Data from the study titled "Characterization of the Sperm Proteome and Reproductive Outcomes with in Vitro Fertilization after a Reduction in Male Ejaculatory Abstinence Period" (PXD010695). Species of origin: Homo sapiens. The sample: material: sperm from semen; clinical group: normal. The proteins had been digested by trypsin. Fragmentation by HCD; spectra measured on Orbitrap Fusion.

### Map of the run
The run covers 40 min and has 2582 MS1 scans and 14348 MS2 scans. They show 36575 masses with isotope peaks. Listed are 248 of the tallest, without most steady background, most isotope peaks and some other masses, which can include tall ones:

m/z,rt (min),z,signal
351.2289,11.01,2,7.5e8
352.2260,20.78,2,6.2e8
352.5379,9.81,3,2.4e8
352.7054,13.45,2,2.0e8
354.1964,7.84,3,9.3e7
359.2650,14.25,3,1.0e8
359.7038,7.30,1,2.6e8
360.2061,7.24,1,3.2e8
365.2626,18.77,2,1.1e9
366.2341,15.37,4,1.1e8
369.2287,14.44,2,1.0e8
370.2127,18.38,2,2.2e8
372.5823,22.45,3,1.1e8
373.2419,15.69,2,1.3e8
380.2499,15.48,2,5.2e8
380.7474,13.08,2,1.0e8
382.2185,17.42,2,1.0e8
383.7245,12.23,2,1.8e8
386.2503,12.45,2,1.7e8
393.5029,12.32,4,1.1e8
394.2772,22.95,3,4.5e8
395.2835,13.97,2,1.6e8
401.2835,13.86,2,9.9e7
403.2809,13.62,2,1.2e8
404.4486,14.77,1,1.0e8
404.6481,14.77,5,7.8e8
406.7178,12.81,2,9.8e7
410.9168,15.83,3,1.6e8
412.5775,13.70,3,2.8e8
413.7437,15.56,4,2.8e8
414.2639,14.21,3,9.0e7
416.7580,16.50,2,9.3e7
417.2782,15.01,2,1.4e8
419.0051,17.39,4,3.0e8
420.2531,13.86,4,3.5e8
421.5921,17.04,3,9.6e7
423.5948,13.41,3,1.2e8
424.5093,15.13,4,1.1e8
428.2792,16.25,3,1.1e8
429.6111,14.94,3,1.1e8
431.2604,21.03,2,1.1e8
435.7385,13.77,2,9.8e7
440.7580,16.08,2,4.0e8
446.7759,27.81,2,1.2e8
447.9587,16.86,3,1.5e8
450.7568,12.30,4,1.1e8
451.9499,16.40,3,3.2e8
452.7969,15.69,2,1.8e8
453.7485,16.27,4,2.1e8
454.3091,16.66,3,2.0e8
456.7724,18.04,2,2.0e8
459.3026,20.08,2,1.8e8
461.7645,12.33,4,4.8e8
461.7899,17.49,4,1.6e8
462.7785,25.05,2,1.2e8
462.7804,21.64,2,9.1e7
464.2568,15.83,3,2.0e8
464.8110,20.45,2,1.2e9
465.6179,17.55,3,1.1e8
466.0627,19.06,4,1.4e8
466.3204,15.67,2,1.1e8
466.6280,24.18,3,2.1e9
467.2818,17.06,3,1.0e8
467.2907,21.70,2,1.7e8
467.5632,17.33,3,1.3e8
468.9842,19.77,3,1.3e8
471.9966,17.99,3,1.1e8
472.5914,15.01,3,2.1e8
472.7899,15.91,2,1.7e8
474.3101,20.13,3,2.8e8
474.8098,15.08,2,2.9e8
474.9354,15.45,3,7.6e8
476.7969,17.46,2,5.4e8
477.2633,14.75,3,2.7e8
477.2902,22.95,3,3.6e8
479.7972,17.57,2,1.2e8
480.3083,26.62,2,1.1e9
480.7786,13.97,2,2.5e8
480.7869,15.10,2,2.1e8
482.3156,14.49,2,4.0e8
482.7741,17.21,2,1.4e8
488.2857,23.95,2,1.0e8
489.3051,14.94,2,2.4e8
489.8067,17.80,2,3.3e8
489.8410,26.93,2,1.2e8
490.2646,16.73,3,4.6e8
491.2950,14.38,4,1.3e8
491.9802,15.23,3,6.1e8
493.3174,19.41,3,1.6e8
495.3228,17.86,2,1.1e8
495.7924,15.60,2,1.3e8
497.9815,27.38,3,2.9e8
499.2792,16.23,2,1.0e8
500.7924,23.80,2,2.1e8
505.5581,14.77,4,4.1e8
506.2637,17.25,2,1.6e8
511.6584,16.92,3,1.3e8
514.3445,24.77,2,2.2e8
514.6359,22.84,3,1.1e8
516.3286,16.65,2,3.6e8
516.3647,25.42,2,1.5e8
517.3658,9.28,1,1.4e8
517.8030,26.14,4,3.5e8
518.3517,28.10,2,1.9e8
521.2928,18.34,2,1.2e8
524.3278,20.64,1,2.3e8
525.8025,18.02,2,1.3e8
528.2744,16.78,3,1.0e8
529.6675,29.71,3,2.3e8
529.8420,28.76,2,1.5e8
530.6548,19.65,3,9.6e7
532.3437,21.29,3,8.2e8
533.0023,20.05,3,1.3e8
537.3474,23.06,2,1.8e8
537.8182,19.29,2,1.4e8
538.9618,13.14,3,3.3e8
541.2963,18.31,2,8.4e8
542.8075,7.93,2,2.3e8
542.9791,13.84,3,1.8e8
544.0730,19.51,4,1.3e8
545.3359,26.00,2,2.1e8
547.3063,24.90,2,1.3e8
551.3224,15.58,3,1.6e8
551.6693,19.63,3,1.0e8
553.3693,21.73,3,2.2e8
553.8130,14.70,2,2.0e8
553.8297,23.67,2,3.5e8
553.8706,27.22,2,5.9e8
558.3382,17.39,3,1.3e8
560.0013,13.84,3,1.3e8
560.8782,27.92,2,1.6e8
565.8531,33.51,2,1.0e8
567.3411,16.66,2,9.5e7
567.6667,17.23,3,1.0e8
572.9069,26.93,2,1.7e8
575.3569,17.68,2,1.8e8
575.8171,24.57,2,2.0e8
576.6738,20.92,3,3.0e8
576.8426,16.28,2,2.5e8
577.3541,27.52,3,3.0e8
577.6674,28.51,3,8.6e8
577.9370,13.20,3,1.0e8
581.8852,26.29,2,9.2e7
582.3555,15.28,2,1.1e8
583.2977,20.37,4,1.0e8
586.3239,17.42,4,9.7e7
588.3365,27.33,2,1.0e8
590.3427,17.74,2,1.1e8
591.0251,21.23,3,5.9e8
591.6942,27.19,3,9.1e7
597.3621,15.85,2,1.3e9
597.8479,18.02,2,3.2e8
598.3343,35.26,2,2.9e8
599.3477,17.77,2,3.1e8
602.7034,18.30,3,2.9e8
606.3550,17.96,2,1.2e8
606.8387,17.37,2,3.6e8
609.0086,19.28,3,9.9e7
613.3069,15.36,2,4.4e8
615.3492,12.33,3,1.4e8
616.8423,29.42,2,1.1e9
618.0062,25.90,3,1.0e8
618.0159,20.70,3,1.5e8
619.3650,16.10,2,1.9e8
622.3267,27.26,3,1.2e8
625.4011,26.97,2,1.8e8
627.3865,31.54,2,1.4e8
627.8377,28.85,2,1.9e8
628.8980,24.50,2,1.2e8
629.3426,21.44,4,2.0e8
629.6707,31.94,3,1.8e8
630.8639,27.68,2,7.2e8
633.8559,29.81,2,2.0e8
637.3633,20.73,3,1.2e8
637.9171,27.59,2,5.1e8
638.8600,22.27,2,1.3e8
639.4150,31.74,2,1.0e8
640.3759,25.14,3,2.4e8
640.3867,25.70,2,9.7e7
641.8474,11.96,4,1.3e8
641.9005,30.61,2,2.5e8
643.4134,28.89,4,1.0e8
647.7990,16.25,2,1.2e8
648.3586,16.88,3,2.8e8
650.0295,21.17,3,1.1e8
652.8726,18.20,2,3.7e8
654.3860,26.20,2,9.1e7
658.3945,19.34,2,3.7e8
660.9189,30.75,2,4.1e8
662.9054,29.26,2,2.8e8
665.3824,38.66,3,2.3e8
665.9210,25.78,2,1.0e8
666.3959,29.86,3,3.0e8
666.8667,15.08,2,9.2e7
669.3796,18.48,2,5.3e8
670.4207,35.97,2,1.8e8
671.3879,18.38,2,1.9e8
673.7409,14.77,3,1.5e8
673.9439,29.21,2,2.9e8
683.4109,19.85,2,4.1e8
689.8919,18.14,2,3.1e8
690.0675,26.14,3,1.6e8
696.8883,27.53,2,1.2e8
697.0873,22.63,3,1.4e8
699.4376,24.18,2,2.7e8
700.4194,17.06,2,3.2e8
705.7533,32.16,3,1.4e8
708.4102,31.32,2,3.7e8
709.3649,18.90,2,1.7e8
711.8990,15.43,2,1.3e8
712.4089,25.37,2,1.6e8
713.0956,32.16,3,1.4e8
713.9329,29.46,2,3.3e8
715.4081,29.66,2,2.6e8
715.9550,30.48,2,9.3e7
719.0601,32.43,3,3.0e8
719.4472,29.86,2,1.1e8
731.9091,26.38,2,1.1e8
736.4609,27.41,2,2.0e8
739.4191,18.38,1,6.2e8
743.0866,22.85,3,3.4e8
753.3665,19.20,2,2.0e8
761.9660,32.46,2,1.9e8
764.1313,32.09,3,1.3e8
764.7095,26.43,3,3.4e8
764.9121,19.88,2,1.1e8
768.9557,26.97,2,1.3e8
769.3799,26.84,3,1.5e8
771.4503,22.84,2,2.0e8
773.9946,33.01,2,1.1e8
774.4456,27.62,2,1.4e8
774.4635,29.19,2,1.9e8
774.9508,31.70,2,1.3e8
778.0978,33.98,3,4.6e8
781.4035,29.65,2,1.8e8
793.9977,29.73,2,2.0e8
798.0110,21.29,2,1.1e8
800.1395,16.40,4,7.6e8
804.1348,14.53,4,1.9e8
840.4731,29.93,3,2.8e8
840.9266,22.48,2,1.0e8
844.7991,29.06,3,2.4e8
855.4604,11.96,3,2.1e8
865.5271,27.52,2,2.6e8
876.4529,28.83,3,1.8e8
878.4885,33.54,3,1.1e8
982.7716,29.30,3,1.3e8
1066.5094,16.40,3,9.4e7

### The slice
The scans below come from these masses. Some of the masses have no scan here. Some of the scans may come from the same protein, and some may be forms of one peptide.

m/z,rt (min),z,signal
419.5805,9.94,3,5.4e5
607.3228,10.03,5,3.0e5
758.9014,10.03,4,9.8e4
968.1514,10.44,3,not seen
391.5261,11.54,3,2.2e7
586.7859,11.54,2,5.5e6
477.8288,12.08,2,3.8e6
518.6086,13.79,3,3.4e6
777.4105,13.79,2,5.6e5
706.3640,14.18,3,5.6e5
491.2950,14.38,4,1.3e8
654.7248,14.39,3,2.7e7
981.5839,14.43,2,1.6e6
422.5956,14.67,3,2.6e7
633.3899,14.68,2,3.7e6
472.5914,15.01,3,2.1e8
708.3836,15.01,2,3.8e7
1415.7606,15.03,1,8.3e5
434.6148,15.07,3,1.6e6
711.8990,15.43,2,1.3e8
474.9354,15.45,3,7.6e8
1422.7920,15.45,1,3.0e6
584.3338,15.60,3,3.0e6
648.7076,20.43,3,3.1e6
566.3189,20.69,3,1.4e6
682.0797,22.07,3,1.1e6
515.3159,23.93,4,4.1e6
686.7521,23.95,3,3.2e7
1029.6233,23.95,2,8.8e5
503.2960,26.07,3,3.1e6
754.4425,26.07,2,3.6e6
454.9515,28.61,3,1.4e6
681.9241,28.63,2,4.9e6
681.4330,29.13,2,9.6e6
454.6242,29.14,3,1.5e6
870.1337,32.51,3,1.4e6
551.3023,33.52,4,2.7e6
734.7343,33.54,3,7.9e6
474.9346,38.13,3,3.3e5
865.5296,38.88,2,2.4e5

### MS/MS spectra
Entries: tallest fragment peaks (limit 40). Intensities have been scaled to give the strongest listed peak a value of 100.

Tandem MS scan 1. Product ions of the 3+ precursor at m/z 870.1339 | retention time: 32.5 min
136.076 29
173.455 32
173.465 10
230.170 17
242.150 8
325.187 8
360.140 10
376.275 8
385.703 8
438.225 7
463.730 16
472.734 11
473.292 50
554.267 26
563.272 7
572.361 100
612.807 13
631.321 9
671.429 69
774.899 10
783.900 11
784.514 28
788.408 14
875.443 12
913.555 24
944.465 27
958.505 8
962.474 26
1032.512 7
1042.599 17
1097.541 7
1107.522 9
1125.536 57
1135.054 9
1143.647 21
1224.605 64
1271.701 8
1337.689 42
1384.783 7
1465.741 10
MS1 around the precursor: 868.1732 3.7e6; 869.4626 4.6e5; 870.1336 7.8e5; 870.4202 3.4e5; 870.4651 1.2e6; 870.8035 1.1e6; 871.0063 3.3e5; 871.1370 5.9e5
Peak identities: 376.275: y1 +K[TMT6plex]; 473.292: y2 +N[Ammonia-loss]; 572.361: y3 +V; 671.429: y4 +V; 784.514: y5 +L; 913.555: y6 +E; 1042.599: y7 +E; 1143.647: y8 +T; 1271.701: y9 +Q; 1384.783: y10 +L; 788.408: b6; 875.443: b7 +S; 962.474: b8 +S; 1125.536: b9 +Y; 1224.605: b10 +V; 1337.689: b11 +L; 1465.741: b12 +Q; 944.465: b8-H2O; 1107.522: b9-H2O; 1097.541: a9; 242.150: int. LQ; 360.140: int. TEE; 136.076: imm. Y; 230.170: whole tag
Match: [TMT6plex]-TQGGSQSSYVLQTEELVVN[Ammonia-loss]K[TMT6plex]
Certainty: more likely than not, 75%
Other candidates: anything else - less likely, 25%

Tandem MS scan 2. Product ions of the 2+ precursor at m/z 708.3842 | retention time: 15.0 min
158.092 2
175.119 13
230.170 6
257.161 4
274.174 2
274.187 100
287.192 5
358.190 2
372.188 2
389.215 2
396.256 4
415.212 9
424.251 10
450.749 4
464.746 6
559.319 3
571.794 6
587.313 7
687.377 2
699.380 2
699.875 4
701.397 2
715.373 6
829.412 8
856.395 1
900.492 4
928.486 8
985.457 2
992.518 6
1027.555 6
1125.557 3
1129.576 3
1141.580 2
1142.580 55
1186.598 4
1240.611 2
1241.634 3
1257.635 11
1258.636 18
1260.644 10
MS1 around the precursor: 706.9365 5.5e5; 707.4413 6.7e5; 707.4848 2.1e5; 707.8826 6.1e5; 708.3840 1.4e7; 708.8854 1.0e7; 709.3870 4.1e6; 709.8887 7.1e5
Peak identities: 175.119: y1 +R; 274.187: y2 +V; 389.215: y3 +D; 701.397: y6 +NVV; 992.518: y8 +YQ; 1129.576: y9 +H; 287.192: b1 +[TMT6plex]-G; 424.251: b2 +H; 587.313: b3 +Y; 715.373: b4 +Q; 829.412: b5 +N; 415.212: b5^2; 928.486: b6 +V; 464.746: b6^2; 1027.555: b7 +V; 1142.580: b8 +D; 571.794: b8^2; 158.092: y1-NH3; 257.161: y2-NH3; 372.188: y3-NH3; 1125.557: b8-NH3; 396.256: a2; 559.319: a3; 687.377: a4; 900.492: a6; 699.380: precursor-H2O^2; 699.875: precursor-NH3^2; 230.170: whole tag
Match: [TMT6plex]-GHYQNVVDVR
Certainty: almost certain, 99%

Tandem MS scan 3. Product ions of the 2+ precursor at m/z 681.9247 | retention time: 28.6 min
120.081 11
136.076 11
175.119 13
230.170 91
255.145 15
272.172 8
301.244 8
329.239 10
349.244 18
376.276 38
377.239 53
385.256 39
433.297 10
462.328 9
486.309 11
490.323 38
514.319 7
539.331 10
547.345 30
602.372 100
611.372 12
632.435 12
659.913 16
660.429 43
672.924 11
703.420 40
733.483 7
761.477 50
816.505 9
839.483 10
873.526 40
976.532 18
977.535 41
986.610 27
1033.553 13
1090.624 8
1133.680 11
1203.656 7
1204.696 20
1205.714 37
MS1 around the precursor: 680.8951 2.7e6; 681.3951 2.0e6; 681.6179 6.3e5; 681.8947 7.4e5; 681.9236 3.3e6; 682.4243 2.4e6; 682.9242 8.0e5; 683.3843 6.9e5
Peak identities: 376.276: y1 +K[TMT6plex]; 602.372: y3 +PE; 703.420: y4 +T; 816.505: y5 +L; 873.526: y6 +G; 986.610: y7 +L; 377.239: b1 +[TMT6plex]-F; 490.323: b2 +L; 547.345: b3 +G; 660.429: b4 +L; 761.477: b5 +T; 349.244: a1; 462.328: a2; 632.435: a4; 733.483: a5; 672.924: precursor-H2O^2; 120.081: imm. F; 230.170: whole tag
Match: [TMT6plex]-FLGLTPEK[TMT6plex]
Certainty: almost certain, 99%

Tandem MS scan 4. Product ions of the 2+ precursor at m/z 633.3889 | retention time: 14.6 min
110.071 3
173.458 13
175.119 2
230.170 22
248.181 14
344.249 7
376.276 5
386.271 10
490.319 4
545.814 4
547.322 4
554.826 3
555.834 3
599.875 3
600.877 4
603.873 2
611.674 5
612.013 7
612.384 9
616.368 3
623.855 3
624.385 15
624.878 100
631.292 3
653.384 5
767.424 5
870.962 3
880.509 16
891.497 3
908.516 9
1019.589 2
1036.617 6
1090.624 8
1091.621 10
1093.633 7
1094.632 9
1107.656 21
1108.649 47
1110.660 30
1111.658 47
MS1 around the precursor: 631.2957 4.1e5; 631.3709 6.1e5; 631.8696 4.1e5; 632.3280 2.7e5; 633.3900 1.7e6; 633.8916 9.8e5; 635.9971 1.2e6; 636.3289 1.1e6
Peak identities: 376.276: y1 +K[TMT6plex]; 490.319: y3 +GG; 653.384: y4 +Y; 767.424: y5 +N; 880.509: y6 +L; 386.271: b1 +[TMT6plex]-R; 624.385: precursor-H2O^2; 624.878: precursor-NH3^2; 230.170: whole tag
Match: [TMT6plex]-RLNYGGK[TMT6plex]
Certainty: almost certain, 99%

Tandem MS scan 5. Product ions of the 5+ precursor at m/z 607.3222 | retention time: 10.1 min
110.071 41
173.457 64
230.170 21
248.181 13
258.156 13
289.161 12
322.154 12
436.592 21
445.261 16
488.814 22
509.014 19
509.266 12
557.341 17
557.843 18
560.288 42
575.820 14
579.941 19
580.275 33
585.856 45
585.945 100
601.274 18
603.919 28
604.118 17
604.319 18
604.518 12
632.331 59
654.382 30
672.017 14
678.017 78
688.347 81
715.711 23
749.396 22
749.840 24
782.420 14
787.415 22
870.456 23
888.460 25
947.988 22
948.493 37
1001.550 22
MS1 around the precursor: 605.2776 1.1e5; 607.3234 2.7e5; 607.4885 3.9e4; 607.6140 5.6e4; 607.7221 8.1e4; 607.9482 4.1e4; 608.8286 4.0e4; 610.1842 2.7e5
Peak identities: 488.814: y4^2; 557.341: y5^2 +H; 585.856: y6^2 +G; 654.382: y7^2 +H; 436.592: y7^3; 947.988: y12^2; 632.331: y12^3; 678.017: y13^3 +H; 715.711: y14^3 +I; 749.396: y15^3 +T; 782.420: y16^3 +V; 445.261: b2 +[TMT6plex]-SQ; 560.288: b3 +N[Deamidated]; 688.347: b4 +Q; 787.415: b5 +V; 888.460: b6 +T; 1001.550: b7 +I; 870.456: b6-H2O; 604.319: b9-H2O^2; 603.919: precursor-NH3^5; 110.071: imm. H; 230.170: whole tag; 557.843: y5^2 13C; 604.118: precursor-NH3^5 13C; 948.493: y12^2 13C
Match: [TMT6plex]-SQN[Deamidated]QVTIHSQDQEHGHK[TMT6plex]ENK[TMT6plex]
Certainty: almost certain, 98%

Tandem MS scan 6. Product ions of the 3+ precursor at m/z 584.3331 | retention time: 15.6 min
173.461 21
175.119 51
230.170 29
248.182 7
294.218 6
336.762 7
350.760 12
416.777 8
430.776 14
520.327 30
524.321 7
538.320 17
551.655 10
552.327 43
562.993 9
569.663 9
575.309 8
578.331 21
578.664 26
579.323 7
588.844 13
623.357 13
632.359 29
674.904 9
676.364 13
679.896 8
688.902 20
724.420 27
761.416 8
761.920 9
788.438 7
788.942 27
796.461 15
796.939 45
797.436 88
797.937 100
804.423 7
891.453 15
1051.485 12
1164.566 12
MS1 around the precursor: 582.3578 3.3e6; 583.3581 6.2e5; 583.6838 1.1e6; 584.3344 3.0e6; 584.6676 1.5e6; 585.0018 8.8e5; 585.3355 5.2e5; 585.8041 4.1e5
Peak identities: 175.119: y1 +R; 575.309: y5; 676.364: y6 +T; 804.423: y7 +Q; 891.453: y8 +S; 1051.485: y9 +C[Carbamidomethyl]; 1164.566: y10 +L; 294.218: b1^2 +[TMT6plex]-K[TMT6plex]; 350.760: b2^2 +L; 430.776: b3^2 +C[Carbamidomethyl]; 538.320: b5^2 +SQ; 588.844: b6^2 +T; 632.359: b7^2 +S; 688.902: b8^2 +L; 724.420: b9^2 +A; 788.942: b10^2 +E; 623.357: b7-H2O^2; 679.896: b8-H2O^2; 578.331: precursor-H2O^3; 578.664: precursor-NH3^3; 230.170: whole tag
Match: [TMT6plex]-K[TMT6plex]LC[Carbamidomethyl]SQTSLAER
Certainty: almost certain, 99%

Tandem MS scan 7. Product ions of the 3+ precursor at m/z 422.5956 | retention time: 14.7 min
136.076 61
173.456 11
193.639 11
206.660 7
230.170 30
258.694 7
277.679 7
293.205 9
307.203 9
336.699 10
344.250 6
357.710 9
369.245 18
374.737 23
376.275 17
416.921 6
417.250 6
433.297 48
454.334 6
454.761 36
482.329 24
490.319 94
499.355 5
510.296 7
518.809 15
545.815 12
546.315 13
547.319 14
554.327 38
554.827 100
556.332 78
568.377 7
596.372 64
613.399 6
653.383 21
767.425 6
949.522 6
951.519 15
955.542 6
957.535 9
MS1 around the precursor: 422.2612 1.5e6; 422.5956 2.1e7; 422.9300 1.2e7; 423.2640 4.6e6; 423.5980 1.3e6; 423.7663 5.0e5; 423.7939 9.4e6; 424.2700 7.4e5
Same neutral mass as scan 4, at another charge and at about the same time. Shared peaks include scan 4's y1, y3, y4 and y5.
Peak identities: 376.275: y1 +K[TMT6plex]; 433.297: y2 +G; 490.319: y3 +G; 653.383: y4 +Y; 767.425: y5 +N; 193.639: b1^2 +[TMT6plex]-R; 499.355: b2 +L; 613.399: b3 +N; 307.203: b3^2; 482.329: b2-NH3; 596.372: b3-NH3; 416.921: precursor-NH3^3; 136.076: imm. Y; 230.170: whole tag
Match: [TMT6plex]-RLNYGGK[TMT6plex]
Certainty: almost certain, 99%

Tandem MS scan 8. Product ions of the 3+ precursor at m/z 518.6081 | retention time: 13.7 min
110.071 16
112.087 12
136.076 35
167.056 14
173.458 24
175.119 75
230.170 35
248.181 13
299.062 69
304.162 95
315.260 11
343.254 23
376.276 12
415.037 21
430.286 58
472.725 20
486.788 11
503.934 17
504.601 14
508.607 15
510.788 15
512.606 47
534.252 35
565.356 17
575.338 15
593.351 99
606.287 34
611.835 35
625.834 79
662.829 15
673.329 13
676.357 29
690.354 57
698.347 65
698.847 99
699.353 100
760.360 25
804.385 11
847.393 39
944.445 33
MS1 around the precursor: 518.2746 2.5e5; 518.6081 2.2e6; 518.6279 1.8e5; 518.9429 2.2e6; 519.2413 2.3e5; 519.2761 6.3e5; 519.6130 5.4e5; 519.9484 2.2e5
Peak identities: 175.119: y1 +R; 304.162: y2 +E; 534.252: y4 +TE; 690.354: y5 +R; 606.287: y10^2; 343.254: b1 +[TMT6plex]-I; 430.286: b2 +S; 593.351: b3 +Y; 510.788: b7^2; 625.834: b9^2 +TE; 673.329: y5-NH3; 760.360: y6-NH3; 847.393: y7-NH3; 944.445: y8-NH3; 472.725: y8-NH3^2; 575.338: b3-H2O; 315.260: a1; 565.356: a3; 512.606: precursor-H2O^3; 112.087: imm. R-NH3; 136.076: imm. Y; 230.170: whole tag
Match: [TMT6plex]-ISYPSSRTEER
Certainty: almost certain, 99%

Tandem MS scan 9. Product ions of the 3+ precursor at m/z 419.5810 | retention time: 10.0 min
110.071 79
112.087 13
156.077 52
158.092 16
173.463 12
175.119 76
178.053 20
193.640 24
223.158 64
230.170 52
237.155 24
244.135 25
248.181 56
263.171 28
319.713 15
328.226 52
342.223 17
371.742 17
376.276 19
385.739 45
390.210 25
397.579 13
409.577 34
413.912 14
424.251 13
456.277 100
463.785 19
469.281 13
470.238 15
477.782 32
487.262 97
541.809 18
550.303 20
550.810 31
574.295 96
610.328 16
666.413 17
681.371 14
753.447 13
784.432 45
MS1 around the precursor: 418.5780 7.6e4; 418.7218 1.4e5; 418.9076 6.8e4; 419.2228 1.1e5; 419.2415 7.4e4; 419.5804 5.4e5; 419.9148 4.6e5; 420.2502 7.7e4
Peak identities: 175.119: y1 +R; 390.210: y3 +SQ; 487.262: y4 +P; 244.135: y4^2; 574.295: y5 +S; 784.432: y7 +PI; 193.640: b1^2 +[TMT6plex]-R; 237.155: b2^2 +S; 342.223: b4^2 +PI; 385.739: b5^2 +S; 477.782: b7^2 +PS; 541.809: b8^2 +Q; 158.092: y1-NH3; 470.238: y4-NH3; 456.277: b2-NH3; 666.413: b4-NH3; 753.447: b5-NH3; 112.087: imm. R-NH3; 230.170: whole tag
Match: [TMT6plex]-RSPISPSQR
Certainty: almost certain, 99%

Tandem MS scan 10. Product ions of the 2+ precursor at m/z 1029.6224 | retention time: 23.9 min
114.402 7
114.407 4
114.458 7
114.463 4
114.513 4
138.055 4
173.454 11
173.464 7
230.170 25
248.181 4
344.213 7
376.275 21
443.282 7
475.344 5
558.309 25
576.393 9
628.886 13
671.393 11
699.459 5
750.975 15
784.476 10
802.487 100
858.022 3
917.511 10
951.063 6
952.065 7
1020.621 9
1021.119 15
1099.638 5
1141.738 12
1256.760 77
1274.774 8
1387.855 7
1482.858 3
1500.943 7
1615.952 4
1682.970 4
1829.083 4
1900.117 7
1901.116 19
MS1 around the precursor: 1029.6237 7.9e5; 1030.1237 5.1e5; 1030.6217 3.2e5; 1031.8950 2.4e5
Peak identities: 376.275: y1 +K[TMT6plex]; 475.344: y2 +V; 576.393: y3 +T; 802.487: y5 +PE; 917.511: y6 +D; 1274.774: y7 +K[TMT6plex]; 1387.855: y8 +L; 1500.943: y9 +I; 750.975: y9^2; 858.022: y11^2 +VD; 344.213: b1 +[TMT6plex]-N; 443.282: b2 +V; 558.309: b3 +D; 671.393: b4 +I; 784.476: b5 +L; 1141.738: b6 +K[TMT6plex]; 1256.760: b7 +D; 628.886: b7^2; 1482.858: b9 +PE; 1682.970: b11 +TV; 1020.621: precursor-H2O^2; 1021.119: precursor-NH3^2; 699.459: int. DILK[TMT6plex]; 230.170: whole tag
Match: [TMT6plex]-NVDILK[TMT6plex]DPETVK[TMT6plex]
Certainty: almost certain, 99%

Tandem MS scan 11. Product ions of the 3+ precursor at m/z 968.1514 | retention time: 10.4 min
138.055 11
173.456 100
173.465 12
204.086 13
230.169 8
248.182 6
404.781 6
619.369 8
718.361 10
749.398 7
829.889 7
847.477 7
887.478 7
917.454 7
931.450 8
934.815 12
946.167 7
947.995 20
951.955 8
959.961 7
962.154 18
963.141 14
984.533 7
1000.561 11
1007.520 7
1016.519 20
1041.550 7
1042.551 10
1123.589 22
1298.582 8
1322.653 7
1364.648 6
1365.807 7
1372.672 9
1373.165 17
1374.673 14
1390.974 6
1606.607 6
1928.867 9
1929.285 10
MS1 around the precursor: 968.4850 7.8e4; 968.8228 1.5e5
Peak identities: 619.369: y3 +ENK[TMT6plex]; 847.477: y4 +K[Succinyl]; 984.533: y5 +H; 1041.550: y6 +G; 718.361: y9^2 +QEH; 951.955: y13^2; 887.478: b6; 1000.561: b7 +I; 931.450: b14^2; 959.961: b15^2 +G; 962.154: precursor-H2O^3; 230.169: whole tag; 1042.551: y6 13C
Match: [TMT6plex]-SQNQVTIHSQDQEHGHK[Succinyl]ENK[TMT6plex]
Certainty: about even, 40%
Other candidates: anything else - about even, 60%

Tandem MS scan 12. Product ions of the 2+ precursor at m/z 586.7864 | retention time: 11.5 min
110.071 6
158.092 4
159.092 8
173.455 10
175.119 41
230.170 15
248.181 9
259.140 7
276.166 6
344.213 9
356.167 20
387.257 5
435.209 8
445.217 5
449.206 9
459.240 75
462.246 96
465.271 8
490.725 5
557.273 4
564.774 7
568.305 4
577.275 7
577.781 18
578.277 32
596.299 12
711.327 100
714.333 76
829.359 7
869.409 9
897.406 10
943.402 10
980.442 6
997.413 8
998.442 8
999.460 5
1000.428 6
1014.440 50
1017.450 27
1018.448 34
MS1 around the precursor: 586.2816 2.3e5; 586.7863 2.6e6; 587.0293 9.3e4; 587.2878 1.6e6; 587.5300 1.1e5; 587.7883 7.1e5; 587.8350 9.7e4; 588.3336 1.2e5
Peak identities: 175.119: y1 +R; 276.166: y2 +T; 462.246: y3 +W; 577.275: y4 +D; 714.333: y5 +H; 829.359: y6 +D; 344.213: b1 +[TMT6plex]-N; 459.240: b2 +D; 596.299: b3 +H; 711.327: b4 +D; 356.167: b4^2; 897.406: b5 +W; 449.206: b5^2; 158.092: y1-NH3; 259.140: y2-NH3; 445.217: y3-NH3; 980.442: b6-H2O; 490.725: b6-H2O^2; 568.305: a3; 869.409: a5; 577.781: precursor-H2O^2; 578.277: precursor-NH3^2; 110.071: imm. H; 159.092: imm. W; 230.170: whole tag
Match: [TMT6plex]-NDHDWTR
Certainty: almost certain, 99%

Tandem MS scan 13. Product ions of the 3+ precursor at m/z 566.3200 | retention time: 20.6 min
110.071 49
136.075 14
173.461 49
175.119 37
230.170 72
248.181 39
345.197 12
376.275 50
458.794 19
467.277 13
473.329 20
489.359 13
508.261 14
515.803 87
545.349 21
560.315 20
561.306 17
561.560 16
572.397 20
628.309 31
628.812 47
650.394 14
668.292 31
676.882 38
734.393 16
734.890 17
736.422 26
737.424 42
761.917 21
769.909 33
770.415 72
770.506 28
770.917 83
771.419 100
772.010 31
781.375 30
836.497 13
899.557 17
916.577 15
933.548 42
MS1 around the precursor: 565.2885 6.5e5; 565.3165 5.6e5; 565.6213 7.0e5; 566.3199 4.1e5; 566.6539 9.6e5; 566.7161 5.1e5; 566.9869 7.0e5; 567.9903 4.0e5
Peak identities: 175.119: y1 +R; 916.577: y6; 458.794: y6^2; 676.882: y9^2 +YC[Carbamidomethyl]L; 345.197: b1 +[TMT6plex]-D; 508.261: b2 +Y; 668.292: b3 +C[Carbamidomethyl]; 781.375: b4 +L; 761.917: b9^2; 899.557: y6-NH3; 560.315: precursor-H2O^3; 136.075: imm. Y; 230.170: whole tag
Match: [TMT6plex]-DYC[Carbamidomethyl]LPSSIK[TMT6plex]R
Certainty: more likely than not, 70%
Other candidates: anything else - less likely, 30%

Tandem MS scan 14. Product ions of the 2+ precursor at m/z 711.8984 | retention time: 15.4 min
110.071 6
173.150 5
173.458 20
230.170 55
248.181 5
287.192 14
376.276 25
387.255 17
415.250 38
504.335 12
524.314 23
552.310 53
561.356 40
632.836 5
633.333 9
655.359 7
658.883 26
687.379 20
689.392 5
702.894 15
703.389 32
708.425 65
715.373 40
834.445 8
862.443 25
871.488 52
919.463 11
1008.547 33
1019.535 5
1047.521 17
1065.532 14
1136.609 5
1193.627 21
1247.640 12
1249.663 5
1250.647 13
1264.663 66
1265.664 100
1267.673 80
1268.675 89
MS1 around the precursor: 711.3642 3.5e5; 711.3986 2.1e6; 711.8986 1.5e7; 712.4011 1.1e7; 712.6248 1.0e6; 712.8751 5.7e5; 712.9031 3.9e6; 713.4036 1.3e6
Peak identities: 376.276: y1 +K[TMT6plex]; 504.335: y2 +Q; 561.356: y3 +G; 708.425: y4 +F; 871.488: y5 +Y; 1008.547: y6 +H; 1136.609: y7 +Q; 287.192: b1 +[TMT6plex]-G; 415.250: b2 +Q; 552.310: b3 +H; 715.373: b4 +Y; 862.443: b5 +F; 919.463: b6 +G; 1047.521: b7 +Q; 387.255: a2; 524.314: a3; 687.379: a4; 834.445: a5; 702.894: precursor-H2O^2; 703.389: precursor-NH3^2; 110.071: imm. H; 230.170: whole tag
Match: [TMT6plex]-GQHYFGQK[TMT6plex]
Certainty: almost certain, 99%

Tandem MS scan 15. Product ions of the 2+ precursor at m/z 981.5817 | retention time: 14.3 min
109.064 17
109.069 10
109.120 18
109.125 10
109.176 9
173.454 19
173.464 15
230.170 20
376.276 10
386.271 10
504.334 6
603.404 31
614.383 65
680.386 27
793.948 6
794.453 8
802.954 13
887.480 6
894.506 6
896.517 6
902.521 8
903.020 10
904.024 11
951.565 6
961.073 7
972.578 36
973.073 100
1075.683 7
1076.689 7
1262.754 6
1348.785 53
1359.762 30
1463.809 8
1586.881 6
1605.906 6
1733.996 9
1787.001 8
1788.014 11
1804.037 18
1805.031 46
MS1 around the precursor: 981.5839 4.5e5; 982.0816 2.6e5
Peak identities: 376.276: y1 +K[TMT6plex]; 504.334: y2 +Q; 603.404: y3 +V; 1075.683: y5 +K[TMT6plex]D; 1348.785: y8 +SGE; 1463.809: y9 +N[Deamidated]; 386.271: b1 +[TMT6plex]-R; 614.383: b3 +LN[Deamidated]; 887.480: b6 +SGE; 1359.762: b8 +K[TMT6plex]D; 680.386: b8^2; 1586.881: b10 +VQ; 793.948: b10^2; 972.578: precursor-H2O^2; 973.073: precursor-NH3^2; 230.170: whole tag; 794.453: b10^2 13C; 1076.689: y5 13C
Match: [TMT6plex]-RLN[Deamidated]SGEK[TMT6plex]DVQK[TMT6plex]
Certainty: almost certain, 99%

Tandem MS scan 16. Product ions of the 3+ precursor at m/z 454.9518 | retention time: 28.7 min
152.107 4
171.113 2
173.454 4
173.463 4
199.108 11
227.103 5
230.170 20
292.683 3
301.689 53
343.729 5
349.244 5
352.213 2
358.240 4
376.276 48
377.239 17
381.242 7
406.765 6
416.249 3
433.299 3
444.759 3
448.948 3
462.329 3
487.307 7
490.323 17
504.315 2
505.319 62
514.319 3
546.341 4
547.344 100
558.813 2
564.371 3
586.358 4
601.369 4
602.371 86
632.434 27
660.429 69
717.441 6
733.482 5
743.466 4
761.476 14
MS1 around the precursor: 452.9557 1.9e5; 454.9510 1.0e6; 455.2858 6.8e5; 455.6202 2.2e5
The same neutral mass as scan 3, at another charge and at about the same time. The peaks in common include that scan's b1, b2, b3, b4, b5, y1 and y3.
Peak identities: 376.276: y1 +K[TMT6plex]; 505.319: y2 +E; 602.371: y3 +P; 301.689: y3^2; 352.213: y4^2 +T; 377.239: b1 +[TMT6plex]-F; 490.323: b2 +L; 547.344: b3 +G; 660.429: b4 +L; 761.476: b5 +T; 487.307: y2-H2O; 292.683: y3-H2O^2; 743.466: b5-H2O; 349.244: a1; 462.329: a2; 632.434: a4; 733.482: a5; 448.948: precursor-H2O^3; 171.113: int. LG; 199.108: int. TP; 227.103: int. PE; 230.170: whole tag
Match: [TMT6plex]-FLGLTPEK[TMT6plex]
Certainty: almost certain, 99%

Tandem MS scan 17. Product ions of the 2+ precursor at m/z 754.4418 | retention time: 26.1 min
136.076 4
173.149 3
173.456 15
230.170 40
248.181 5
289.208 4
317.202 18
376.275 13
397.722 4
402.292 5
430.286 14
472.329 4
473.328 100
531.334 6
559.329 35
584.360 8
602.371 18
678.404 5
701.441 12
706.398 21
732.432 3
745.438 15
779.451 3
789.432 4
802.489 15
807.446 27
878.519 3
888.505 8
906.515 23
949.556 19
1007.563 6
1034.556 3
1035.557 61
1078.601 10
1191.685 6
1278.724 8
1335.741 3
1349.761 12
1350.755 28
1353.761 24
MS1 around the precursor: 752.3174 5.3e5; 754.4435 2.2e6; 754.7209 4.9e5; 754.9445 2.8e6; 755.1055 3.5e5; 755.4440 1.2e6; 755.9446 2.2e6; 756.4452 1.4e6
Peak identities: 376.275: y1 +K[TMT6plex]; 473.328: y2 +P; 602.371: y3 +E; 701.441: y4 +V; 802.489: y5 +T; 949.556: y6 +F; 1078.601: y7 +E; 1191.685: y8 +L; 317.202: b1 +[TMT6plex]-S; 430.286: b2 +L; 559.329: b3 +E; 706.398: b4 +F; 807.446: b5 +T; 906.515: b6 +V; 1035.557: b7 +E; 584.360: y3-H2O; 789.432: b5-H2O; 888.505: b6-H2O; 289.208: a1; 402.292: a2; 531.334: a3; 678.404: a4; 779.451: a5; 878.519: a6; 1007.563: a7; 745.438: precursor-H2O^2; 230.170: whole tag
Match: [TMT6plex]-SLEFTVEPK[TMT6plex]
Certainty: almost certain, 99%

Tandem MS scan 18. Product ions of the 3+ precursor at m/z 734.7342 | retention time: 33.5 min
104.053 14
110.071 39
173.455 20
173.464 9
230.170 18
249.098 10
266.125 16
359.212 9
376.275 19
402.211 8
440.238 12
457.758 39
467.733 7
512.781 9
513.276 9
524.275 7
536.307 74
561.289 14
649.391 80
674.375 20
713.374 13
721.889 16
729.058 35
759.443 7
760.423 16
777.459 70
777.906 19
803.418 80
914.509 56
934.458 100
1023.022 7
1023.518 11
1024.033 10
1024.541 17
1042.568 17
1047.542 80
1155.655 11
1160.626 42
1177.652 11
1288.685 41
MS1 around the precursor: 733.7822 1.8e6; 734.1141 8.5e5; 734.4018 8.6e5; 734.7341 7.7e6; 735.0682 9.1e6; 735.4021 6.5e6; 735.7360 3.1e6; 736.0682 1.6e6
Peak identities: 376.275: y1 +K[TMT6plex]; 536.307: y2 +C[Carbamidomethyl]; 649.391: y3 +I; 914.509: y5 +HQ; 457.758: y5^2; 1042.568: y6 +Q; 1155.655: y7 +L; 359.212: b1 +[TMT6plex]-E; 561.289: b3 +AM; 674.375: b4 +L; 803.418: b5 +E; 934.458: b6 +M; 1047.542: b7 +L; 1160.626: b8 +L; 1288.685: b9 +Q; 713.374: b10^2 +H; 759.443: y4-H2O; 760.423: y4-NH3; 513.276: y6-NH3^2; 729.058: precursor-NH3^3; 266.125: int. QH; 104.053: imm. M; 110.071: imm. H; 230.170: whole tag
Match: [TMT6plex]-EAMLEMLLQHQIC[Carbamidomethyl]K[TMT6plex]
Certainty: almost certain, 99%

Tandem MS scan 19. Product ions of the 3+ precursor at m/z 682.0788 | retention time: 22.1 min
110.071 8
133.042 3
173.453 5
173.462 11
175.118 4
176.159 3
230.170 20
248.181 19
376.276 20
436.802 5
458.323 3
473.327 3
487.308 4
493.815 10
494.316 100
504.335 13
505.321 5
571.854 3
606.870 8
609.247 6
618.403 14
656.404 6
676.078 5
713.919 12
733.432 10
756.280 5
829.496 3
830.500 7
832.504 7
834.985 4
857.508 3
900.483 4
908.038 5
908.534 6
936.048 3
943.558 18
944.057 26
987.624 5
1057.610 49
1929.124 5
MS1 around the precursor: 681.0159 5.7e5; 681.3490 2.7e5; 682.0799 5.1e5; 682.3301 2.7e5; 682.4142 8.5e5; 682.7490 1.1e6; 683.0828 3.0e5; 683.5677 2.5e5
Peak identities: 376.276: y1 +K[TMT6plex]; 505.321: y2 +E; 618.403: y3 +L; 733.432: y4 +D; 832.504: y5 +V; 1057.610: y8 +PGA; 857.508: y12^2; 436.802: b4^2; 987.624: b5 +D; 494.316: b5^2; 606.870: b8^2 +PGA; 656.404: b9^2 +V; 713.919: b10^2 +D; 834.985: b12^2 +LE; 487.308: y2-H2O; 676.078: precursor-H2O^3; 230.170: whole tag
Match: [TMT6plex]-TALK[TMT6plex]DPGAVDLEK[TMT6plex]
Certainty: almost certain, 99%

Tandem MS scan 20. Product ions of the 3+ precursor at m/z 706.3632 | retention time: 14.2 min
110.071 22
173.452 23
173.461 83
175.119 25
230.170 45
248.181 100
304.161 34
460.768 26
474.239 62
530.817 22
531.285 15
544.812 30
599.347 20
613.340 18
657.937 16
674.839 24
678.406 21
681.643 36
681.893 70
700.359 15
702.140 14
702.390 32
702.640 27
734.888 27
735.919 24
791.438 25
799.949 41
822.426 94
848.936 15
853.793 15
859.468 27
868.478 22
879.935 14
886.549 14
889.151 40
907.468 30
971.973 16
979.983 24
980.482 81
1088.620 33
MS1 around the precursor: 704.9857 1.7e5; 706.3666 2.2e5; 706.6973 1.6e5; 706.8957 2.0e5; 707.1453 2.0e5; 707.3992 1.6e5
Peak identities: -
Match: unassigned

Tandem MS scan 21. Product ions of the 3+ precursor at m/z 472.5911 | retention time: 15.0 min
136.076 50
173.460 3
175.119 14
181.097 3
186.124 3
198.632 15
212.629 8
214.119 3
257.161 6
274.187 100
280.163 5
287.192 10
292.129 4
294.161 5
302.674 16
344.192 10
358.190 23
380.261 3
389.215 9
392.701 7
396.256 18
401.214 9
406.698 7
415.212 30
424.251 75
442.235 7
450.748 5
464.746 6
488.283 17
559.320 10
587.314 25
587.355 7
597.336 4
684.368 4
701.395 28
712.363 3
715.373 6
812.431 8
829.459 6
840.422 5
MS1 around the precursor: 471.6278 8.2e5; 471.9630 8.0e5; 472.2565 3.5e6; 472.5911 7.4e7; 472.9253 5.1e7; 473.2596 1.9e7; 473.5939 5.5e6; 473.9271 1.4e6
The same neutral mass as scan 2, in a different charge state and at about the same time. Recurring here: scan 2's b3, b4, b5^2, b6^2, y1, y2, y3 and y6.
Peak identities: 175.119: y1 +R; 274.187: y2 +V; 389.215: y3 +D; 488.283: y4 +V; 587.355: y5 +V; 701.395: y6 +N; 829.459: y7 +Q; 287.192: b1 +[TMT6plex]-G; 424.251: b2 +H; 212.629: b2^2; 587.314: b3 +Y; 294.161: b3^2; 715.373: b4 +Q; 358.190: b4^2; 415.212: b5^2 +N; 464.746: b6^2 +V; 257.161: y2-NH3; 684.368: y6-NH3; 812.431: y7-NH3; 406.698: b5-NH3^2; 396.256: a2; 559.320: a3; 186.124: int. NV-CO; 214.119: int. NV; 292.129: int. YQ; 136.076: imm. Y
Match: [TMT6plex]-GHYQNVVDVR
Certainty: almost certain, 99%

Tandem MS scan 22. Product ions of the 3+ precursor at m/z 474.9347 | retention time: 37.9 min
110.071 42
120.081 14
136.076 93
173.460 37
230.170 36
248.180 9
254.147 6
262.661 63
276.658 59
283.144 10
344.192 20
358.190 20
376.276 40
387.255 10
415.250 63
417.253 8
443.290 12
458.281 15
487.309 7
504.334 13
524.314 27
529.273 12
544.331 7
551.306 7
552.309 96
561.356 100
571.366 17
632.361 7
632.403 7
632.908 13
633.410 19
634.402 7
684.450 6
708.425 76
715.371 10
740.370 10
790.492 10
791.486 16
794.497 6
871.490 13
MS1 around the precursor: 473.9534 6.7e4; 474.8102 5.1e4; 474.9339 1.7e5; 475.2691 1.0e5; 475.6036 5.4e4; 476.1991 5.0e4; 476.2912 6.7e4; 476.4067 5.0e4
Same neutral mass as scan 14, at another charge, but 23 min later. Shared peaks include that scan's b2, b3, b4, y1, y2, y3, y4 and y5.
Peak identities: 376.276: y1 +K[TMT6plex]; 504.334: y2 +Q; 561.356: y3 +G; 708.425: y4 +F; 871.490: y5 +Y; 415.250: b2 +[TMT6plex]-GQ; 552.309: b3 +H; 276.658: b3^2; 715.371: b4 +Y; 358.190: b4^2; 487.309: y2-NH3; 544.331: y3-NH3; 387.255: a2; 524.314: a3; 110.071: imm. H; 120.081: imm. F; 136.076: imm. Y; 230.170: whole tag
Match: [TMT6plex]-GQHYFGQK[TMT6plex]
Certainty: almost certain, 99%

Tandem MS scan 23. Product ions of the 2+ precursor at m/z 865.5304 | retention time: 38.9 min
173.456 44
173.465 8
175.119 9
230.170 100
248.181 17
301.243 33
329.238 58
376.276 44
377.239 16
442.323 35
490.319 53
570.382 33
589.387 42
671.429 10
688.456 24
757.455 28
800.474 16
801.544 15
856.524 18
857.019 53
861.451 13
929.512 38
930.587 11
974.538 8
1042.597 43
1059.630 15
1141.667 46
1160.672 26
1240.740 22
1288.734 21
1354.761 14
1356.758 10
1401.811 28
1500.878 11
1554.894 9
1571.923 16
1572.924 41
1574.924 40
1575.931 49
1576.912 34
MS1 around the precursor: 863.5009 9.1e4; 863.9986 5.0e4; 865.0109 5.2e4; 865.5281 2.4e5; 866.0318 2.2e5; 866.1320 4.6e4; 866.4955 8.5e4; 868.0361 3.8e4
Peak identities: 376.276: y1 +K[TMT6plex]; 490.319: y2 +N; 589.387: y3 +V; 688.456: y4 +V; 801.544: y5 +L; 930.587: y6 +E; 1059.630: y7 +E; 1160.672: y8 +T; 1288.734: y9 +Q; 1401.811: y10 +L; 329.238: b1 +[TMT6plex]-V; 442.323: b2 +L; 570.382: b3 +Q; 671.429: b4 +T; 800.474: b5 +E; 929.512: b6 +E; 1042.597: b7 +L; 1141.667: b8 +V; 1240.740: b9 +V; 301.243: a1; 856.524: precursor-H2O^2; 857.019: precursor-NH3^2; 230.170: whole tag
Match: [TMT6plex]-VLQTEELVVNK[TMT6plex]
Certainty: almost certain, 99%

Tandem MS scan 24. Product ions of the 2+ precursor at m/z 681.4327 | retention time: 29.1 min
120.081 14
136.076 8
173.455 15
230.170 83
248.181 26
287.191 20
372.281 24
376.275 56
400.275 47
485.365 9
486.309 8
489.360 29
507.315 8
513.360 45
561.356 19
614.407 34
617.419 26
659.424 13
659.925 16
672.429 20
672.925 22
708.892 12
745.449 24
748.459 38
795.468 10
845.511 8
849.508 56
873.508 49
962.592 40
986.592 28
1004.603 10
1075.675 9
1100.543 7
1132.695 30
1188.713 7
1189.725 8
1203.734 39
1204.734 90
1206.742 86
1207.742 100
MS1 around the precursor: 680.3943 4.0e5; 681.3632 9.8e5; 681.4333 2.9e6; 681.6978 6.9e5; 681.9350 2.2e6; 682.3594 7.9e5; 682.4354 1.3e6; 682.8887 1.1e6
Peak identities: 376.275: y1 +K[TMT6plex]; 489.360: y2 +L; 617.419: y3 +Q; 748.459: y4 +M; 849.508: y5 +T; 962.592: y6 +L; 1075.675: y7 +L; 287.191: b1 +[TMT6plex]-G; 400.275: b2 +L; 513.360: b3 +L; 614.407: b4 +T; 745.449: b5 +M; 873.508: b6 +Q; 986.592: b7 +L; 372.281: a2; 485.365: a3; 845.511: a6; 672.429: precursor-H2O^2; 672.925: precursor-NH3^2; 230.170: whole tag
Match: [TMT6plex]-GLLTMQLK[TMT6plex]
Certainty: almost certain, 99%

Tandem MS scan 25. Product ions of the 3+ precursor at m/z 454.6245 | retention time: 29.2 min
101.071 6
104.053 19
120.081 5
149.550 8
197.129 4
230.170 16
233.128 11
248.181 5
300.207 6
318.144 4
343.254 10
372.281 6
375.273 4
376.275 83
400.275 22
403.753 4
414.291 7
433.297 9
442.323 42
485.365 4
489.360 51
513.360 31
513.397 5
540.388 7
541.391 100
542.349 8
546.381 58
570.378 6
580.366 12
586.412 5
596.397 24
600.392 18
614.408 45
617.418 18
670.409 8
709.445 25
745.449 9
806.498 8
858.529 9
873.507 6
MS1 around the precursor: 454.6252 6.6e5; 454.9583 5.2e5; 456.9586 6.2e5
Same neutral mass as scan 24, at another charge and at about the same time. The peaks in common include scan 24's b2, b3, b4, b5, b6, y1, y2 and y3.
Peak identities: 376.275: y1 +K[TMT6plex]; 489.360: y2 +L; 617.418: y3 +Q; 400.275: b2 +[TMT6plex]-GL; 513.360: b3 +L; 614.408: b4 +T; 745.449: b5 +M; 873.507: b6 +Q; 600.392: y3-NH3; 596.397: b4-H2O; 372.281: a2; 485.365: a3; 586.412: a4; 101.071: imm. Q; 104.053: imm. M; 230.170: whole tag
Match: [TMT6plex]-GLLTMQLK[TMT6plex]
Certainty: almost certain, 99%

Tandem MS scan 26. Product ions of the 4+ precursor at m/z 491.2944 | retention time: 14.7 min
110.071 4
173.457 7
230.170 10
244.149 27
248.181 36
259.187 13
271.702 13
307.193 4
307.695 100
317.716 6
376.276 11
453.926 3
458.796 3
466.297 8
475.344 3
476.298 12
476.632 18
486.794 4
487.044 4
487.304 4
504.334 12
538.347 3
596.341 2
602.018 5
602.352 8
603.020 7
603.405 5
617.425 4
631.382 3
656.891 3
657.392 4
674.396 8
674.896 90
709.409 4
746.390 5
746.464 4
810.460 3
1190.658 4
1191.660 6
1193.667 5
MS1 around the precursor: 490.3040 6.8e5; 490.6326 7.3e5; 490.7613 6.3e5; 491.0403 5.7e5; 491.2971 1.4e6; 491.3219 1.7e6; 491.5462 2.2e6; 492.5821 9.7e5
The same neutral mass as scan 15, in a different charge state and at about the same time. Shared peaks include that scan's y1, y2 and y3.
Peak identities: 376.276: y1 +K[TMT6plex]; 504.334: y2 +Q; 603.405: y3 +V; 538.347: y5^2 +K[TMT6plex]D; 631.382: y7^2 +GE; 674.896: y8^2 +S; 307.695: b3^2 +[TMT6plex]-RLN[Deamidated]; 453.926: b8^3; 487.304: y2-NH3; 486.794: precursor-H2O^4; 487.044: precursor-NH3^4; 230.170: whole tag
Match: [TMT6plex]-RLN[Deamidated]SGEK[TMT6plex]DVQK[TMT6plex]
Certainty: almost certain, 98%

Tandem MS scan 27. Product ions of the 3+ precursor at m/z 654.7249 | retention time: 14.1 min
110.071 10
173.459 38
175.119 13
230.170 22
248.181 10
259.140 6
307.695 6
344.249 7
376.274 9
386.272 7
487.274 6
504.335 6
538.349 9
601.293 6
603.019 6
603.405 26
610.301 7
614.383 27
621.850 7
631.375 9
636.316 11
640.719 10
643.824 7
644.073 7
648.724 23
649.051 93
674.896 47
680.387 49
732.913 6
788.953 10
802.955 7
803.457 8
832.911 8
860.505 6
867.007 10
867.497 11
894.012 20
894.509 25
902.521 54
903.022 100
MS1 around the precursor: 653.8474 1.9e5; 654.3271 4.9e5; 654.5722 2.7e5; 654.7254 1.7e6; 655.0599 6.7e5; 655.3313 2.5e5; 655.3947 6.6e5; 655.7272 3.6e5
The same neutral mass as scan 15, in a different charge state and at about the same time. Recurring here: that scan's b1, b3, b8^2, y1, y2 and y3.
Peak identities: 376.274: y1 +K[TMT6plex]; 504.335: y2 +Q; 603.405: y3 +V; 538.349: y5^2 +K[TMT6plex]D; 631.375: y7^2 +GE; 674.896: y8^2 +S; 788.953: y10^2 +LN[Deamidated]; 386.272: b1 +[TMT6plex]-R; 614.383: b3 +LN[Deamidated]; 307.695: b3^2; 680.387: b8^2; 648.724: precursor-H2O^3; 649.051: precursor-NH3^3; 230.170: whole tag
Match: [TMT6plex]-RLN[Deamidated]SGEK[TMT6plex]DVQK[TMT6plex]
Certainty: almost certain, 99%

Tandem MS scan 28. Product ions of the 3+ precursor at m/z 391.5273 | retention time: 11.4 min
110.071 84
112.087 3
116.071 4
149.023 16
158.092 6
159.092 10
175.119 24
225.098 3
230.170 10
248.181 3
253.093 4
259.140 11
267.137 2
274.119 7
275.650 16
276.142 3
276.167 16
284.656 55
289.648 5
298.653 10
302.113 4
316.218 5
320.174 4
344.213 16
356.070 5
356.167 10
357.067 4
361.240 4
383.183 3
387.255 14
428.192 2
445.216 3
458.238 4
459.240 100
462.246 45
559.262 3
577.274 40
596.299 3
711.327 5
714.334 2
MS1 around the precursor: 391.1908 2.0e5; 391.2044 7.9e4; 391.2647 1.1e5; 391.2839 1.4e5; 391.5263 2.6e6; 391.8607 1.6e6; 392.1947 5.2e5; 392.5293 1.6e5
Same neutral mass as scan 12, in a different charge state and at about the same time. Shared peaks include that scan's b3, b4, b4^2, y1, y2, y3, y4 and y5.
Peak identities: 175.119: y1 +R; 276.167: y2 +T; 462.246: y3 +W; 577.274: y4 +D; 714.334: y5 +H; 344.213: b1 +[TMT6plex]-N; 459.240: b2 +D; 596.299: b3 +H; 298.653: b3^2; 711.327: b4 +D; 356.167: b4^2; 158.092: y1-NH3; 259.140: y2-NH3; 445.216: y3-NH3; 559.262: y4-H2O; 289.648: b3-H2O^2; 316.218: a1; 225.098: int. DH-CO; 253.093: int. DH; 274.119: int. DW-CO; 302.113: int. DW; 110.071: imm. H; 112.087: imm. R-NH3; 159.092: imm. W; 230.170: whole tag
Match: [TMT6plex]-NDHDWTR
Certainty: almost certain, 99%

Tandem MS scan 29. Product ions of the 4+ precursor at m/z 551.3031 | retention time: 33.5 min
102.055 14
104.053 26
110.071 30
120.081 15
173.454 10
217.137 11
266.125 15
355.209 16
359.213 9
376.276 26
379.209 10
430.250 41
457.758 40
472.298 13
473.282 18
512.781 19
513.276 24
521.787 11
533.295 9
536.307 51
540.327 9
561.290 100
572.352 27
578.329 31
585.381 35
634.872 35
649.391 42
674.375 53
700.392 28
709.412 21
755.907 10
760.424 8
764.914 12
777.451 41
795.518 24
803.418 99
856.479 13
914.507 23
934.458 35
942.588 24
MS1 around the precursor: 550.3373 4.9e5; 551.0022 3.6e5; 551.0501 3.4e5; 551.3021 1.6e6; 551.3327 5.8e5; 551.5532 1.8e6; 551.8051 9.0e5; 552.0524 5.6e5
Same neutral mass as scan 18, at another charge and at about the same time. The peaks in common include scan 18's b4, b5, b6, y1, y2, y3, y5 and y5^2.
Peak identities: 376.276: y1 +K[TMT6plex]; 536.307: y2 +C[Carbamidomethyl]; 649.391: y3 +I; 777.451: y4 +Q; 914.507: y5 +H; 457.758: y5^2; 521.787: y6^2 +Q; 578.329: y7^2 +L; 634.872: y8^2 +L; 700.392: y9^2 +M; 764.914: y10^2 +E; 359.213: b1 +[TMT6plex]-E; 430.250: b2 +A; 561.290: b3 +M; 674.375: b4 +L; 803.418: b5 +E; 934.458: b6 +M; 760.424: y4-NH3; 513.276: y6-NH3^2; 755.907: y10-H2O^2; 533.295: a3; 266.125: int. QH; 379.209: int. LQH; 102.055: imm. E; 104.053: imm. M; 110.071: imm. H
Match: [TMT6plex]-EAMLEMLLQHQIC[Carbamidomethyl]K[TMT6plex]
Certainty: almost certain, 99%

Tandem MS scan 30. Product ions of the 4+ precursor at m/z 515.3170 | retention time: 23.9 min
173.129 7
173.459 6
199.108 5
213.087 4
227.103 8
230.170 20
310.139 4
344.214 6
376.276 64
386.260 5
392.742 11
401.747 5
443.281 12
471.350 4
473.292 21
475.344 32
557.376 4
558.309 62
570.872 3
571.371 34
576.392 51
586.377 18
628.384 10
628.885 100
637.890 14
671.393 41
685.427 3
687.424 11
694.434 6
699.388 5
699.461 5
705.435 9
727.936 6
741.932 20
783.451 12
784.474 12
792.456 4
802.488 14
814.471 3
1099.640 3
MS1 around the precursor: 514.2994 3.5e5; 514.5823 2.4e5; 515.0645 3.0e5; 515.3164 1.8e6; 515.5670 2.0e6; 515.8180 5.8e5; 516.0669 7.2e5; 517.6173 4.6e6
The same neutral mass as scan 10, in a different charge state and at about the same time. Recurring here: scan 10's b3, b4, b5, b7^2, y1, y2, y3 and y5.
Peak identities: 376.276: y1 +K[TMT6plex]; 475.344: y2 +V; 576.392: y3 +T; 705.435: y4 +E; 802.488: y5 +P; 401.747: y5^2; 637.890: y7^2 +K[TMT6plex]D; 694.434: y8^2 +L; 344.214: b1 +[TMT6plex]-N; 443.281: b2 +V; 558.309: b3 +D; 671.393: b4 +I; 784.474: b5 +L; 571.371: b6^2 +K[TMT6plex]; 628.885: b7^2 +D; 741.932: b9^2 +PE; 792.456: b10^2 +T; 687.424: y4-H2O; 392.742: y5-H2O^2; 685.427: y8-H2O^2; 783.451: b10-H2O^2; 199.108: int. PE-CO; 213.087: int. DP; 227.103: int. PE; 471.350: int. LK[TMT6plex]; 473.292: int. K[TMT6plex]D; 586.377: int. LK[TMT6plex]D; 699.388: int. K[TMT6plex]DPE; 699.461: int. DILK[TMT6plex]; 230.170: whole tag
Match: [TMT6plex]-NVDILK[TMT6plex]DPETVK[TMT6plex]
Certainty: almost certain, 99%

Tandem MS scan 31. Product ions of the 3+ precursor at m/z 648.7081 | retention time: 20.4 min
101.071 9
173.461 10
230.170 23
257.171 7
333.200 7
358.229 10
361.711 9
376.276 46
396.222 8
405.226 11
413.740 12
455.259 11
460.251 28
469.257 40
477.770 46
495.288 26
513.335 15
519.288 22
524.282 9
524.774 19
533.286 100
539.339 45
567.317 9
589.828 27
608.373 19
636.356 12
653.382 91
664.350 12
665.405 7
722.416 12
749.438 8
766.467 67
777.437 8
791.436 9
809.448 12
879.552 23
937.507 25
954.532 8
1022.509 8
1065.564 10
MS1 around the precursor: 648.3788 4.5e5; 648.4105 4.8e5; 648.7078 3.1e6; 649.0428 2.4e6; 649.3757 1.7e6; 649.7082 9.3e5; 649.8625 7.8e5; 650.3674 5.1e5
Peak identities: 376.276: y1 +K[TMT6plex]; 539.339: y2 +Y; 653.382: y3 +N; 766.467: y4 +L; 879.552: y5 +L; 358.229: b1 +[TMT6plex]-Q; 495.288: b2 +H; 608.373: b3 +L; 333.200: b4^2 +G; 722.416: b5 +G; 361.711: b5^2; 809.448: b6 +S; 405.226: b6^2; 937.507: b7 +Q; 469.257: b7^2; 1065.564: b8 +Q; 533.286: b8^2; 589.828: b9^2 +L; 636.356: y3-NH3; 749.438: y4-NH3; 791.436: b6-H2O; 396.222: b6-H2O^2; 460.251: b7-H2O^2; 524.282: b8-H2O^2; 524.774: b8-NH3^2; 101.071: imm. Q; 230.170: whole tag
Match: [TMT6plex]-QHLGGSQQLLNYK[TMT6plex]
Certainty: almost certain, 99%

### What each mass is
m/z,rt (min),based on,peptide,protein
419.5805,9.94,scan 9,[TMT6plex]-RSPISPSQR,SPATA31H1
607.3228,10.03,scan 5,[TMT6plex]-SQN[Deamidated]QVTIHSQDQEHGHK[TMT6plex]ENK[TMT6plex],SEMG2
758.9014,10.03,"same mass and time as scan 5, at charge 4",[TMT6plex]-SQN[Deamidated]QVTIHSQDQEHGHK[TMT6plex]ENK[TMT6plex],SEMG2
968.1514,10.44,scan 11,[TMT6plex]-SQNQVTIHSQDQEHGHK[Succinyl]ENK[TMT6plex] (only a guess),"SEMG2, if the peptide is right"
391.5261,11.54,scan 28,[TMT6plex]-NDHDWTR,SEMG2
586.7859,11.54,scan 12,[TMT6plex]-NDHDWTR,SEMG2
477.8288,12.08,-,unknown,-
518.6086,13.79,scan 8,[TMT6plex]-ISYPSSRTEER,SEMG2
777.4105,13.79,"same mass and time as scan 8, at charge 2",[TMT6plex]-ISYPSSRTEER,SEMG2
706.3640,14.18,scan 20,unknown,-
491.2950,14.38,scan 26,[TMT6plex]-RLN[Deamidated]SGEK[TMT6plex]DVQK[TMT6plex],SEMG2
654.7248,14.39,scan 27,[TMT6plex]-RLN[Deamidated]SGEK[TMT6plex]DVQK[TMT6plex],SEMG2
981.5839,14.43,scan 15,[TMT6plex]-RLN[Deamidated]SGEK[TMT6plex]DVQK[TMT6plex],SEMG2
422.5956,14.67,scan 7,[TMT6plex]-RLNYGGK[TMT6plex],SEMG2
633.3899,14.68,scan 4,[TMT6plex]-RLNYGGK[TMT6plex],SEMG2
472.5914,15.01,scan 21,[TMT6plex]-GHYQNVVDVR,SEMG2
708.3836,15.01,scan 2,[TMT6plex]-GHYQNVVDVR,SEMG2
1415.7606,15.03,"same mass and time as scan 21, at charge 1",[TMT6plex]-GHYQNVVDVR,SEMG2
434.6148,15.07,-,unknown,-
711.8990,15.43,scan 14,[TMT6plex]-GQHYFGQK[TMT6plex],SEMG2
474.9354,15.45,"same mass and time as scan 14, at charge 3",[TMT6plex]-GQHYFGQK[TMT6plex],SEMG2
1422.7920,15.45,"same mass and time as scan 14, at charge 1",[TMT6plex]-GQHYFGQK[TMT6plex],SEMG2
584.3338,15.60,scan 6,[TMT6plex]-K[TMT6plex]LC[Carbamidomethyl]SQTSLAER,SPATA31H1
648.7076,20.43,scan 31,[TMT6plex]-QHLGGSQQLLNYK[TMT6plex],SEMG2
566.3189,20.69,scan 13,[TMT6plex]-DYC[Carbamidomethyl]LPSSIK[TMT6plex]R (uncertain),"SPATA31H1, if the peptide is right"
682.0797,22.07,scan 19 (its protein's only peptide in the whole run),[TMT6plex]-TALK[TMT6plex]DPGAVDLEK[TMT6plex],MIF4GD (rests on one peptide)
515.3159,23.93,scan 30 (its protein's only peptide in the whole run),[TMT6plex]-NVDILK[TMT6plex]DPETVK[TMT6plex],XPO1 (rests on one peptide)
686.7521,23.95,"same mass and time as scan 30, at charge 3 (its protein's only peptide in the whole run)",[TMT6plex]-NVDILK[TMT6plex]DPETVK[TMT6plex],XPO1 (rests on one peptide)
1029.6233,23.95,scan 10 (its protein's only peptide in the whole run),[TMT6plex]-NVDILK[TMT6plex]DPETVK[TMT6plex],XPO1 (rests on one peptide)
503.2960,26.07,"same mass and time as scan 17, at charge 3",[TMT6plex]-SLEFTVEPK[TMT6plex],SPATA31H1
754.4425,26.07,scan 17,[TMT6plex]-SLEFTVEPK[TMT6plex],SPATA31H1
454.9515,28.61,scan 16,[TMT6plex]-FLGLTPEK[TMT6plex],SPATA31H1
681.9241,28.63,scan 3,[TMT6plex]-FLGLTPEK[TMT6plex],SPATA31H1
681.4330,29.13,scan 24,[TMT6plex]-GLLTMQLK[TMT6plex],SPAG8
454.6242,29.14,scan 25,[TMT6plex]-GLLTMQLK[TMT6plex],SPAG8
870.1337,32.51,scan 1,[TMT6plex]-TQGGSQSSYVLQTEELVVN[Ammonia-loss]K[TMT6plex] (uncertain),"SEMG2, if the peptide is right"
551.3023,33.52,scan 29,[TMT6plex]-EAMLEMLLQHQIC[Carbamidomethyl]K[TMT6plex],SPAG8
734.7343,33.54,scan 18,[TMT6plex]-EAMLEMLLQHQIC[Carbamidomethyl]K[TMT6plex],SPAG8
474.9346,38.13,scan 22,[TMT6plex]-GQHYFGQK[TMT6plex],SEMG2
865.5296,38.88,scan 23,[TMT6plex]-VLQTEELVVNK[TMT6plex],SEMG2

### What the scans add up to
- Scans 2, 4, 5, 7, 8, 12, 14, 15, 21, 22, 23, 26, 27, 28 and 31: 9 peptides of Semenogelin-2 (SEMG2, Q02383). These scans cover residues 45-52, 74-80, 98-110, 195-205, 218-227, 286-296, 326-345, 417-427 and 477-483 of its 582 residues. Scans 1 and 11 may belong here too.
- Scans 3, 6, 9, 16 and 17: 4 peptides of Spermatogenesis-associated protein 31H1 (SPATA31H1, Q68DN1). These scans cover residues 62-70, 220-227, 906-916 and 1191-1199 of its 1984 residues. Scan 13 may belong here too.
- Scans 18, 24, 25 and 29: 2 peptides of Sperm-associated antigen 8 (SPAG8, Q99932). These scans cover residues 315-322 and 350-363 of its 485 residues.